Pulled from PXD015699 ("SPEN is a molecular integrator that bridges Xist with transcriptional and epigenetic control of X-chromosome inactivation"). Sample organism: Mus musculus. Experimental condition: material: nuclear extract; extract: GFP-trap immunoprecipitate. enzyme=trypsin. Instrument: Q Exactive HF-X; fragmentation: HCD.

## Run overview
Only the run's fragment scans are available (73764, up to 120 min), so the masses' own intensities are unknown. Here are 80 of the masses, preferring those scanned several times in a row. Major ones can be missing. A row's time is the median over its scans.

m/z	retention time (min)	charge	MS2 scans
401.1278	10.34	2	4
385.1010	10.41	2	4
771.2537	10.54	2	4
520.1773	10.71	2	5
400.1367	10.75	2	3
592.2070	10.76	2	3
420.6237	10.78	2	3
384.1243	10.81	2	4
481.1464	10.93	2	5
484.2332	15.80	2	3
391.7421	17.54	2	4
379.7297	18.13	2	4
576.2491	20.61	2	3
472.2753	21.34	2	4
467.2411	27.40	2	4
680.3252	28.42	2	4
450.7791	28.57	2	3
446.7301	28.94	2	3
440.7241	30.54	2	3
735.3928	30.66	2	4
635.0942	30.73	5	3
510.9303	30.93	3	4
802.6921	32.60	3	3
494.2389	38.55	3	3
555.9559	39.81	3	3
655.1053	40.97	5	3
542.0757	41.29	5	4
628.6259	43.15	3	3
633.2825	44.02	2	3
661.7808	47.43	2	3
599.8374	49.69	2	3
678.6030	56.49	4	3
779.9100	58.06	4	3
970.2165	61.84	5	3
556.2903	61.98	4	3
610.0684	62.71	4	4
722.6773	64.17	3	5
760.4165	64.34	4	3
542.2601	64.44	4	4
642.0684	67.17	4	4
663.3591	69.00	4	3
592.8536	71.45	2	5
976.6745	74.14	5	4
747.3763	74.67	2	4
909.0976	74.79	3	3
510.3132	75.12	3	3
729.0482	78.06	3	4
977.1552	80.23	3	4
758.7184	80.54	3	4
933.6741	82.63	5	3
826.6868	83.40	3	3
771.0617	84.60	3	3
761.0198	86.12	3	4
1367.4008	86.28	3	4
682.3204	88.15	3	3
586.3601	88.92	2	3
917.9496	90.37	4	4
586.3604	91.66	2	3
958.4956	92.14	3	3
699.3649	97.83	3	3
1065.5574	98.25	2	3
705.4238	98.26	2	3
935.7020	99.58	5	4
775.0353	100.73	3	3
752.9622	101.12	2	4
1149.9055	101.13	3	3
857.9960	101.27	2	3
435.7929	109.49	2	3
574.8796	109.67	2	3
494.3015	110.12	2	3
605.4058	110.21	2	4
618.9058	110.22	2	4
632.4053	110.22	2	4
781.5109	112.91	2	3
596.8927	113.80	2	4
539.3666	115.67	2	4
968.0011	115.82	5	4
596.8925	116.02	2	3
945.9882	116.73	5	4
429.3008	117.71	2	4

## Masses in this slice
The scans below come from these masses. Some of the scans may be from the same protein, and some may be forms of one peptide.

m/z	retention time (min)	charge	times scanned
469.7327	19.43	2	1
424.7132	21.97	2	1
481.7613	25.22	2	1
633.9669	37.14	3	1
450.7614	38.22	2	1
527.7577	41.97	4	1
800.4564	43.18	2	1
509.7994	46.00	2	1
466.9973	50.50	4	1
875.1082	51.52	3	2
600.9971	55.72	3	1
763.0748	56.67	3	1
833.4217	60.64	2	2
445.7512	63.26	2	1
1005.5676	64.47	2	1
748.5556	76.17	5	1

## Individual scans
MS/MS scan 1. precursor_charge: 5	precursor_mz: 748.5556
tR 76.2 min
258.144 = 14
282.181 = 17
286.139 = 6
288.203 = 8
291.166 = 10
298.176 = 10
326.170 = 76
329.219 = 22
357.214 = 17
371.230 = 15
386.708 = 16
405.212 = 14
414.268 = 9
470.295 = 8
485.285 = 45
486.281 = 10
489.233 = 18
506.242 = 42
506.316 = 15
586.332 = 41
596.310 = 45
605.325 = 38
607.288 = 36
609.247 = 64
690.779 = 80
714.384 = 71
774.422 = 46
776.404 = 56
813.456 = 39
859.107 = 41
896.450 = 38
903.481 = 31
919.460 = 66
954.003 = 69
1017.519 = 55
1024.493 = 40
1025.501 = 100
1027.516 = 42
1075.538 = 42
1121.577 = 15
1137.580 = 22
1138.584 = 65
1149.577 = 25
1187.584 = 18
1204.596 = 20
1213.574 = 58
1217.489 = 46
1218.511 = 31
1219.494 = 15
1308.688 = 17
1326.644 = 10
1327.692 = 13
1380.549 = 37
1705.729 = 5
Leading candidate: KCCNHPYM(+15.99)IE(-18.01)YPIDPVTQEFKIDEELVTNSGK (35%)
From: Lymphocyte-specific helicase (Hells, Q60848), if the peptide is right
Matched peaks:
291.166  y3
298.176  int(PVT)
326.170  int(PID)
357.214  int(KID)
405.212  y4
489.233  y5-NH3
605.325  y6
609.247  b10++
690.779  b11++
919.460  y16++
1017.519  y18++
1187.584  y11-NH3
1204.596  y11
1217.489  b10
1380.549  b11
1705.729  b14

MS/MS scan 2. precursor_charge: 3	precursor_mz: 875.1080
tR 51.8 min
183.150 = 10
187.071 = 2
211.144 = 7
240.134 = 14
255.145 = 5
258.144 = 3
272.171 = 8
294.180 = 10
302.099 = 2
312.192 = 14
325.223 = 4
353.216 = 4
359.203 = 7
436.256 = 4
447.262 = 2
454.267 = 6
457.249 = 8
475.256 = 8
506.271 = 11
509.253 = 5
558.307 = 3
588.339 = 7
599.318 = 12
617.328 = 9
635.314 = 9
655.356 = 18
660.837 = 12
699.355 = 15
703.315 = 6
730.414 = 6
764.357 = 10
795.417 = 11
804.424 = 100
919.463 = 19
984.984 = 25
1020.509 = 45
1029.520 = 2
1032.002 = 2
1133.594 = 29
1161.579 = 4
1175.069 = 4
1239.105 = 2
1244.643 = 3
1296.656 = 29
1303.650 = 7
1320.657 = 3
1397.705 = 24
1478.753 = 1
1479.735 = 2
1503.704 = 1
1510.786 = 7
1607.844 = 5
Leading candidate: VPDRGGRPNEIEPPPPEMPPWQK (90%)
From: Protein FAM98A (Fam98a, Q3TJZ6) (or a close relative)
Matched peaks:
258.144  y2-NH3
475.256  b9++
558.307  y4
655.356  y5
660.837  b12++
919.463  b17++
984.984  b18++
1175.069  b21++
1239.105  b22++
1303.650  y11
1320.657  b12
Likely co-fragmented peptide: AAPLTYIKQEEFSPR, 2+, precursor 875.46. Ions: b3 240.134, y2 272.171, b4 353.216, y3 359.203, b5 454.267, y4 506.271, b6 617.328, y5 635.314, b7 730.414, y6 764.357, y8 1020.509, y9 1133.594, y10 1296.656, y11 1397.705, b13 1478.753, y12 1510.786, y13 1607.844

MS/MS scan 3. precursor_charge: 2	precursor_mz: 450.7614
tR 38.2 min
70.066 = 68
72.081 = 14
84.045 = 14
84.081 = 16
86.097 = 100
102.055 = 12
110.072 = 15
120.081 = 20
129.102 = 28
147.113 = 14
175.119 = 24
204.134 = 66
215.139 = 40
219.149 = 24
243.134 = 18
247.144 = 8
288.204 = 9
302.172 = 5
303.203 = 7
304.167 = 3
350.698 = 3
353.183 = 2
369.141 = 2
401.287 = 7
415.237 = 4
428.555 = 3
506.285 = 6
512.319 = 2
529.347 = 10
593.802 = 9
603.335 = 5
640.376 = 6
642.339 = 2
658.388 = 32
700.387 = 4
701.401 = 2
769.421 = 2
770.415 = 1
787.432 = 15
Leading candidate: LEEQILR (99%)
From: PAXIP1-associated glutamate-rich protein 1A (Pagr1a, Q99L02)
Matched peaks:
84.045  Imm-E-H2O
86.097  Imm-L/I
102.055  Imm-E
175.119  y1
215.139  a2
243.134  b2
288.204  y2
401.287  y3
512.319  y4-NH3
529.347  y4
640.376  y5-H2O
658.388  y5
769.421  y6-H2O
787.432  y6

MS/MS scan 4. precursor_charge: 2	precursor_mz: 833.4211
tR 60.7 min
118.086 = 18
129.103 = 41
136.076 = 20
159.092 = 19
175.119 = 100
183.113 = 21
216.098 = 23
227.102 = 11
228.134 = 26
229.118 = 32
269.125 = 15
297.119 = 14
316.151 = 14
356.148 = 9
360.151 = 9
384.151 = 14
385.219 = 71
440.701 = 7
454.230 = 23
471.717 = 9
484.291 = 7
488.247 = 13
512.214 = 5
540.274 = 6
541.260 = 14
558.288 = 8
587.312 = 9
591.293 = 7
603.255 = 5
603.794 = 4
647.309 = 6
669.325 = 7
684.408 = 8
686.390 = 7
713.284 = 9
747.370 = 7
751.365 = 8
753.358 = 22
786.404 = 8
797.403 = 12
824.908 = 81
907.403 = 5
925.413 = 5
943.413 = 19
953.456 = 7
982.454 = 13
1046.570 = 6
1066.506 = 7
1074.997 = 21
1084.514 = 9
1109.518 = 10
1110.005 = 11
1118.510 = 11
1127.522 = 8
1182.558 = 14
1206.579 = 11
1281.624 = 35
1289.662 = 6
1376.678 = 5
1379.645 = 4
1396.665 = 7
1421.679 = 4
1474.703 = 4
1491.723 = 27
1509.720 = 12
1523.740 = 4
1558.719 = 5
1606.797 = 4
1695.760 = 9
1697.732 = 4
Leading candidate: RLDVTVQSFGWSDR (99%)
From: Protein FAM98A (Fam98a, Q3TJZ6) (or a close relative)
Matched peaks:
159.092  Imm-W
175.119  y1
216.098  int(QS)
228.134  int(VQ)
229.118  int(LD)
316.151  int(DVT)
360.151  y3-NH3
385.219  b3
484.291  b4
541.260  y9++
603.255  y5-NH3
684.408  b6
824.908  precursor-NH3++
982.454  y8
1046.570  b9
1182.558  y10
1281.624  y11
1289.662  b11
1376.678  b12
1379.645  y12-NH3
1396.665  y12
1474.703  b13-NH3
1491.723  b13
1509.720  y13

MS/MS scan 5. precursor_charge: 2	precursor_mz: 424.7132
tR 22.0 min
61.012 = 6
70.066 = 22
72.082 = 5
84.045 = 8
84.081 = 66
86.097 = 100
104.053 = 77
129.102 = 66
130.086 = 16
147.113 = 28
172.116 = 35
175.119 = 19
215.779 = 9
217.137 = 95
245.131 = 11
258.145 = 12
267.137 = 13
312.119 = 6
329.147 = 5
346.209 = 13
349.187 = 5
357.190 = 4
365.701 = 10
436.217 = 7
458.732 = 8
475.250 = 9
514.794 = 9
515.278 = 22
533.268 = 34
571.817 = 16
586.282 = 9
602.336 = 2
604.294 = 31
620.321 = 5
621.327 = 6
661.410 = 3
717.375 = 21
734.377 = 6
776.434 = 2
Leading candidate: MLEEAQK (99%)
From: Lymphocyte-specific helicase (Hells, Q60848)
Matched peaks:
84.045  Imm-E-H2O
84.081  Imm-K-NH3
86.097  Imm-L/I
104.053  Imm-M
129.102  y1-H2O
130.086  y1-NH3
147.113  y1
217.137  a2
245.131  b2
258.145  y2-NH3
329.147  int(EAQ)
346.209  y3
475.250  y4
586.282  y5-H2O
604.294  y5
717.375  y6

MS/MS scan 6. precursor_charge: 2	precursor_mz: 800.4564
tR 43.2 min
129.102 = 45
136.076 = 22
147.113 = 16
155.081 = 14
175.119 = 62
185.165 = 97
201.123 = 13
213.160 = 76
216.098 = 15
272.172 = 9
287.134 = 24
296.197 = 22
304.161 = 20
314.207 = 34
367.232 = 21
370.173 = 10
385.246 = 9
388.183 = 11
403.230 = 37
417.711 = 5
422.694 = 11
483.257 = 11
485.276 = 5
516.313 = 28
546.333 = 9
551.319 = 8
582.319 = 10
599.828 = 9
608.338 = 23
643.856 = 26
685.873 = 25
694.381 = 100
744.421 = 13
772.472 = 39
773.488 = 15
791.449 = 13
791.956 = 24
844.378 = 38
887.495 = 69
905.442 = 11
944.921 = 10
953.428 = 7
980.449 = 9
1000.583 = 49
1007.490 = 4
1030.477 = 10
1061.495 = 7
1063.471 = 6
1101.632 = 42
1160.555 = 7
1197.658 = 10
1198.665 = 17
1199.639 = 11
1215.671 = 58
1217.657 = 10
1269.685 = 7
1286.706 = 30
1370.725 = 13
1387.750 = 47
Leading candidate: LVTANTIDQKIVER (99%)
From: Lymphocyte-specific helicase (Hells, Q60848)
Matched peaks:
175.119  y1
185.165  a2
201.123  int(VT)
213.160  b2
216.098  int(NT)
287.134  y2-NH3
296.197  b3-H2O
304.161  y2
314.207  b3
367.232  b4-H2O
385.246  b4
388.183  int(TANT)
403.230  y3
485.276  int(IDQK)
516.313  y4
551.319  y9++
582.319  b6-H2O
599.828  y10-NH3++
608.338  y10++
643.856  y11++
685.873  y12-NH3++
694.381  y12++
772.472  y6
791.449  precursor-H2O++
791.956  precursor-H2O++ M+1
887.495  y7
1000.583  y8
1101.632  y9
1197.658  y10-H2O
1215.671  y10
1269.685  y11-NH3
1286.706  y11
1370.725  y12-NH3
1387.750  y12

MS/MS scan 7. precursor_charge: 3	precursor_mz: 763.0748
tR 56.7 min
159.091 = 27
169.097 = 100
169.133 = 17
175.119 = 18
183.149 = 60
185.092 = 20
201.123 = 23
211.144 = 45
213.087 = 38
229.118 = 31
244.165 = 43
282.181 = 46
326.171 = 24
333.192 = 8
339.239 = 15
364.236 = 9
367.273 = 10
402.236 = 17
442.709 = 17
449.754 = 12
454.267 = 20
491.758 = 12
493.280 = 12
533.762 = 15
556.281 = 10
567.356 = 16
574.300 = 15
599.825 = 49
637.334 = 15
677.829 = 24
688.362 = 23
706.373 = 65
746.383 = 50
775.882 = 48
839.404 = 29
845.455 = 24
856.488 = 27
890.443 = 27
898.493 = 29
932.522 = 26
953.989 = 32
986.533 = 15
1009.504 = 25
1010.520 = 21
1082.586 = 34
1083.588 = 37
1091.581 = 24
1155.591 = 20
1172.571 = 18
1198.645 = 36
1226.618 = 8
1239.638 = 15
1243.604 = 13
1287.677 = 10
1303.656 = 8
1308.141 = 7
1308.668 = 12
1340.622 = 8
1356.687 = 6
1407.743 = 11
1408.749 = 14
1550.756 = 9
Leading candidate: VAPLKDLPINDEHVTAGPSWK (99%)
From: Cyclin-A2 (Ccna2, P51943)
Matched peaks:
159.091  Imm-W
333.192  y2
491.758  y9++
556.281  y10++
574.300  y5
706.373  y19+++
746.383  y7
775.882  y14++
845.455  y8
953.989  y17++
1010.520  y18++
1340.622  y12
1550.756  y14
Likely co-fragmented peptide: LIHEPSAALLAYGIGQDHPTGK, 3+, precursor 763.41. Ions: b3 364.236, y4 402.236, b4 493.280, y8 839.404, b9 932.522, y10 1009.504, y11 1172.571, y12 1243.604, y13 1356.687

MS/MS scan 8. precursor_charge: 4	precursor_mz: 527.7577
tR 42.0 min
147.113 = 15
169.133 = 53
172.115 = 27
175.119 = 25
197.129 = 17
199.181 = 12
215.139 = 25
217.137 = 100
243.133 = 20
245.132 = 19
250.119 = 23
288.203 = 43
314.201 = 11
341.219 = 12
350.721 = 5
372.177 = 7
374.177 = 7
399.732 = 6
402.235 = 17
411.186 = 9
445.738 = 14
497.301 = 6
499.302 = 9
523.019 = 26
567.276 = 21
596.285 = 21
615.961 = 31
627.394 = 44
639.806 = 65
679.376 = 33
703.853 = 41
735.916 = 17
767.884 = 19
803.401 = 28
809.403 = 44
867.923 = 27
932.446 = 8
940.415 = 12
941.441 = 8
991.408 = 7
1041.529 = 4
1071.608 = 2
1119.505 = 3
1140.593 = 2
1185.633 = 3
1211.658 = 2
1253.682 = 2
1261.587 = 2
Leading candidate: MLEEAQKSWDRESTEIR (99%)
From: Lymphocyte-specific helicase (Hells, Q60848)
Matched peaks:
175.119  y1
215.139  int(LE-CO)
217.137  a2
243.133  int(LE)
245.132  b2
288.203  y2
372.177  int(LEE)
374.177  b3
445.738  y7++
596.285  y9++
639.806  y10++
703.853  y11++
767.884  y12++
803.401  y13++
867.923  y14++
932.446  y15++
1261.587  y10-NH3

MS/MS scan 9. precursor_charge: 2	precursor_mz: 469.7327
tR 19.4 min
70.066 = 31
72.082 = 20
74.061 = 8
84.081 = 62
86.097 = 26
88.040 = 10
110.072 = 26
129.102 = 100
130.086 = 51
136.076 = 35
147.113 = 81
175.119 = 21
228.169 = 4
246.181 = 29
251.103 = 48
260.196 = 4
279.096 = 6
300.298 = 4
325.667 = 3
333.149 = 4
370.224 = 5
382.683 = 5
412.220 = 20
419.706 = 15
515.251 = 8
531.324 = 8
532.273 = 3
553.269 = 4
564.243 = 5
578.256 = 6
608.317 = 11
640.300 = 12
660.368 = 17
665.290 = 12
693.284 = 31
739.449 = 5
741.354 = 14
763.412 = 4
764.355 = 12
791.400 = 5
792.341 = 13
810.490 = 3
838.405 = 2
Leading candidate: DYEREVK (99%)
From: Lymphocyte-specific helicase (Hells, Q60848)
Matched peaks:
72.082  Imm-V
84.081  Imm-K-NH3
88.040  a1
129.102  y1-H2O
130.086  y1-NH3
136.076  Imm-Y
147.113  y1
228.169  y2-H2O
246.181  y2
251.103  a2
279.096  b2
412.220  y6++
531.324  y4
564.243  b4
578.256  int(YERE)
660.368  y5
665.290  a5
693.284  b5

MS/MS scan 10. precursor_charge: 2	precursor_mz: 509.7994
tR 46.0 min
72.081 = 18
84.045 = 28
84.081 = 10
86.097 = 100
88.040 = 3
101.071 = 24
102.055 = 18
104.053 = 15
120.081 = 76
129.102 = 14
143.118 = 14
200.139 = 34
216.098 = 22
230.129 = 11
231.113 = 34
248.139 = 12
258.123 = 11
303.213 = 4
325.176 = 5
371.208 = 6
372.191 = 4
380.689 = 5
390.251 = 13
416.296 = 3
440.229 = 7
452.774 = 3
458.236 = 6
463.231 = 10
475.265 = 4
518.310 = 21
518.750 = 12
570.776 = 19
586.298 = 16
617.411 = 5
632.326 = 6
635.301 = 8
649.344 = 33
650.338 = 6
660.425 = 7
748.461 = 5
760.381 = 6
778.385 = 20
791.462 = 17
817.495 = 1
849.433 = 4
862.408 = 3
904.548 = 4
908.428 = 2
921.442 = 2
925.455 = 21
Leading candidate: NIMMLLRK (99%)
From: Lymphocyte-specific helicase (Hells, Q60848)
Matched peaks:
84.081  Imm-K-NH3
86.097  Imm-L/I
104.053  Imm-M
129.102  y1-H2O
200.139  a2
303.213  y2
416.296  y3
452.774  y7++
660.425  y5
791.462  y6
904.548  y7

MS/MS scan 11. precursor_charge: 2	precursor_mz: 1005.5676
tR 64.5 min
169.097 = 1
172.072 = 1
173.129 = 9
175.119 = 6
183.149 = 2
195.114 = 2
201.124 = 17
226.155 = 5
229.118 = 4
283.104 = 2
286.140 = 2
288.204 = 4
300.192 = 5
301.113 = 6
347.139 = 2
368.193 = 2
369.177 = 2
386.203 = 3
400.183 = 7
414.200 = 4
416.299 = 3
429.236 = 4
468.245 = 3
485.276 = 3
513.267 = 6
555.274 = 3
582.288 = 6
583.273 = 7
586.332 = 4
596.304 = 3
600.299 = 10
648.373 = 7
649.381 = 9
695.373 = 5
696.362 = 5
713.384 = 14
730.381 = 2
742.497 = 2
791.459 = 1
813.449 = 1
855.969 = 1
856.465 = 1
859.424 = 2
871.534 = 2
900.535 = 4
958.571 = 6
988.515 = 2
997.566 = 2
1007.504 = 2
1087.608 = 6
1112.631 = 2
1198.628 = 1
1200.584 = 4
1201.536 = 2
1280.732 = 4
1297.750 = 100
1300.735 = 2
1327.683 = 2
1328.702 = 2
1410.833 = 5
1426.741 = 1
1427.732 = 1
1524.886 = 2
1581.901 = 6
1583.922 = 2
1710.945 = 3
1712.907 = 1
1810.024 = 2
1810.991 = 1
Leading candidate: TVVEGNIPIESEVNLKLR (99%)
From: Lymphocyte-specific helicase (Hells, Q60848)
Matched peaks:
172.072  int(GN)
173.129  a2
175.119  y1
201.124  b2
229.118  int(VE)
283.104  int(EGN-H2O)
286.140  int(VEG)
288.204  y2
300.192  b3
301.113  int(EGN)
400.183  int(VEGN)
414.200  int(EGNI)
416.299  y3
429.236  b4
468.245  b5-H2O
582.288  b6-H2O
583.273  b6-NH3
600.299  b6
649.381  y11++
695.373  b7-H2O
696.362  b7-NH3
713.384  b7
742.497  y6
791.459  y14++
855.969  y15++
856.465  y15++ M+1
871.534  y7
958.571  y8
1087.608  y9
1280.732  y11-NH3
1297.750  y11
1410.833  y12
1524.886  y13
1581.901  y14
1710.945  y15
1810.024  y16

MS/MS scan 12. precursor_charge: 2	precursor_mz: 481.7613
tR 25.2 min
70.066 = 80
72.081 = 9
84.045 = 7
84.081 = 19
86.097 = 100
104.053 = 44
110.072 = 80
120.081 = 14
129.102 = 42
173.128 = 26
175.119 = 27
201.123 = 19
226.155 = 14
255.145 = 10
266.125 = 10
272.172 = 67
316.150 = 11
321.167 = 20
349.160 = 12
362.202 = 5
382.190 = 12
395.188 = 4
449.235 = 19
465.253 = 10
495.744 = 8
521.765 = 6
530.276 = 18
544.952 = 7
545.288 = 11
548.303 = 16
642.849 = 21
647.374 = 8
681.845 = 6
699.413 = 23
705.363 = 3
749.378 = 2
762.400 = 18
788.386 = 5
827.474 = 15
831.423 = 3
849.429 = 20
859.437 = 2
Leading candidate: LSDVVSSQK (99%)
From: Serine/threonine-protein kinase Chk1 (Chek1, O35280)
Matched peaks:
72.081  Imm-V
84.045  Imm-Q-NH3
84.081  Imm-K-NH3
86.097  Imm-L/I
129.102  y1-H2O
173.128  a2
201.123  b2
316.150  b3
362.202  y3
449.235  y4
548.303  y5
647.374  y6
762.400  y7
831.423  y8-H2O
849.429  y8

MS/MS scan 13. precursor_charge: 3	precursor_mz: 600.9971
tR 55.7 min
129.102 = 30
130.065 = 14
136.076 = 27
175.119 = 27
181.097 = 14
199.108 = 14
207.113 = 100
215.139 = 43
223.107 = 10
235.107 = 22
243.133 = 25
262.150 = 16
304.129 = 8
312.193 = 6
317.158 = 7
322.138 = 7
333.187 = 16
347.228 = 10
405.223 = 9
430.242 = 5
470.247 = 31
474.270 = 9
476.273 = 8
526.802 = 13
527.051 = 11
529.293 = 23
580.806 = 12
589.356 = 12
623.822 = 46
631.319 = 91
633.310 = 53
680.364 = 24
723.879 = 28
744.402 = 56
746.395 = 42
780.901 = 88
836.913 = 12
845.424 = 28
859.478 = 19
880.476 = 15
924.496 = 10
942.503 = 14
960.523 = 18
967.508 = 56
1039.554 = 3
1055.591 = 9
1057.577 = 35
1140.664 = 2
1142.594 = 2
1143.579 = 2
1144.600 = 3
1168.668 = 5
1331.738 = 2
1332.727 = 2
Leading candidate: RFTPEIPTLLYHGTR (99%)
From: Lymphocyte-specific helicase (Hells, Q60848)
Matched peaks:
136.076  Imm-Y
175.119  y1
181.097  int(TP-H2O)
199.108  int(TP)
215.139  int(TL)
243.133  int(EI)
312.193  int(IPT)
317.158  y5++
333.187  y3
405.223  b3
430.242  y7++
470.247  y4
529.293  y9++
631.319  b5
633.310  y5
744.402  b6
746.395  y6
859.478  y7
924.496  b8-H2O
942.503  b8
960.523  y8
1055.591  b9
1057.577  y9
1168.668  b10
1331.738  b11

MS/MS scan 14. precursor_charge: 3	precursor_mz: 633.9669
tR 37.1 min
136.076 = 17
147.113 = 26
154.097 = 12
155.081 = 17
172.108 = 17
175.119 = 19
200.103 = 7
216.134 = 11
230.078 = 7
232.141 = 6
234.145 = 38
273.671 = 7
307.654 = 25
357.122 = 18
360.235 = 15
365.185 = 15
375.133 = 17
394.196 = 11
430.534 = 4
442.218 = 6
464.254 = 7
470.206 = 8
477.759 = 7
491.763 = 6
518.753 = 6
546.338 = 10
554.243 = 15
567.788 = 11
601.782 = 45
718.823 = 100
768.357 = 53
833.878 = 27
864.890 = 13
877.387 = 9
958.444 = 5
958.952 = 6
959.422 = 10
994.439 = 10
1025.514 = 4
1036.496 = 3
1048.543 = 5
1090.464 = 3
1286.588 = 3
Leading candidate: RGREDESYNISEVMSK (90%)
From: Lymphocyte-specific helicase (Hells, Q60848)
Matched peaks:
136.076  Imm-Y
147.113  y1
216.134  y2-H2O
234.145  y2
307.654  b5++
365.185  y3
464.254  y4
554.243  b9++
601.782  b10-H2O++
718.823  b12++
768.357  b13++
833.878  b14++
877.387  b15++
1090.464  b9-NH3
1286.588  y11

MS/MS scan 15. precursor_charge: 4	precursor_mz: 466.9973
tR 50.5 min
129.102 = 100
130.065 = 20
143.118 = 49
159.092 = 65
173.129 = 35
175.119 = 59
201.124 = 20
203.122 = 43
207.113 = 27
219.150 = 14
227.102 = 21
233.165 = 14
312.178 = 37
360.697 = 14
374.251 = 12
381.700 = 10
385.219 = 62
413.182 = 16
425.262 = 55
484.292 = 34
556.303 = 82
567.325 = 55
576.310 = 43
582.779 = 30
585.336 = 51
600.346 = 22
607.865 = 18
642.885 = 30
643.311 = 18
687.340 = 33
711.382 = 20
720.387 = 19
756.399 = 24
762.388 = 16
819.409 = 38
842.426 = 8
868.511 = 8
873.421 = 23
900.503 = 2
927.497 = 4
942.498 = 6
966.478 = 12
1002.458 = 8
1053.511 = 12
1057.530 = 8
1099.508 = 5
Against scan 4, the neutral mass is about 199.13 Da heavier. The peaks in common include that scan's b3 and b4. Shifted by that mass: scan 4's y1 to 374.251 (y3 here).
Leading candidate: RLDVTVQSFGWSDRAK (99%)
From: Protein FAM98A (Fam98a, Q3TJZ6) (or a close relative)
Matched peaks:
129.102  y1-H2O
159.092  Imm-W
201.124  y2-NH3
374.251  y3
381.700  y6++
385.219  b3
484.292  b4
567.325  b5-H2O
576.310  y5
582.779  y10-NH3++
585.336  b5
762.388  y6
819.409  y7
966.478  y8
1053.511  y9

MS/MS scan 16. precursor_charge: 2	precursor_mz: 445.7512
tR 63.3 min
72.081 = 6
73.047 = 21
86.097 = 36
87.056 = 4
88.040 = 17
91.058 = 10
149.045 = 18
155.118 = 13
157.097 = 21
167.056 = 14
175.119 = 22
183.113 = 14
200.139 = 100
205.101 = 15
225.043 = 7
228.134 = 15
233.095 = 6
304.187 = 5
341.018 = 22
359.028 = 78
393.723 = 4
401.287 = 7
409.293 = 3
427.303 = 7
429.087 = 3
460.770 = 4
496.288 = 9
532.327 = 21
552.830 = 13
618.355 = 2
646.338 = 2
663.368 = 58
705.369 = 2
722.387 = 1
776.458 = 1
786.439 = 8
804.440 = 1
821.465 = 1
Against scan 10, this peptide measures about 128.10 Da lighter. Shifted by that mass: that scan's y2 to 175.119 (y1 here), y5 to 532.327 (y4 here), y6 to 663.368 (y5 here), y7 to 776.458 (y6 here).
Leading candidate: NIMMLLR (99%)
From: Lymphocyte-specific helicase (Hells, Q60848)
Matched peaks:
86.097  Imm-L/I
87.056  a1
175.119  y1
200.139  a2
228.134  b2
401.287  y3
532.327  y4
646.338  y5-NH3
663.368  y5
776.458  y6

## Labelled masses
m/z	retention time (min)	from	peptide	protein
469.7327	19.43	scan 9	DYEREVK	Hells
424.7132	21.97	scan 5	MLEEAQK	Hells
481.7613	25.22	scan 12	LSDVVSSQK	Chek1
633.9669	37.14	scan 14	RGREDESYNISEVMSK	Hells
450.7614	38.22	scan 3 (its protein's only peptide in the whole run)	LEEQILR	Pagr1a (rests on one peptide)
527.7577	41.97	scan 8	MLEEAQKSWDRESTEIR	Hells
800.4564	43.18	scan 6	LVTANTIDQKIVER	Hells
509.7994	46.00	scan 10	NIMMLLRK	Hells
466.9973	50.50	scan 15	RLDVTVQSFGWSDRAK	Fam98a (or a close relative)
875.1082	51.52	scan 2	VPDRGGRPNEIEPPPPEMPPWQK	Fam98a (or a close relative)
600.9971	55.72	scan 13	RFTPEIPTLLYHGTR	Hells
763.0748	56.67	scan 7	VAPLKDLPINDEHVTAGPSWK	Ccna2
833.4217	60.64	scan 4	RLDVTVQSFGWSDR	Fam98a (or a close relative)
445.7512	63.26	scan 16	NIMMLLR	Hells
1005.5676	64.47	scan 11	TVVEGNIPIESEVNLKLR	Hells
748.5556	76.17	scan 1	KCCNHPYM(+15.99)IE(-18.01)YPIDPVTQEFKIDEELVTNSGK (only a guess)	Hells, if the peptide is right

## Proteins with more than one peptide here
- Scans 2, 4 and 15: 3 peptides of Protein FAM98A (Fam98a, Q3TJZ6). These scans cover residues 225-240 and 302-324 of its 515 residues. Each could also come from a close relative.
- Scans 5, 6, 8, 9, 10, 11, 13, 14 and 16: 9 peptides of Lymphocyte-specific helicase (Hells, Q60848). These scans cover residues 32-48, 113-128, 275-289, 527-552, 705-718 and 762-768 of its 821 residues. Scan 1 may belong here too.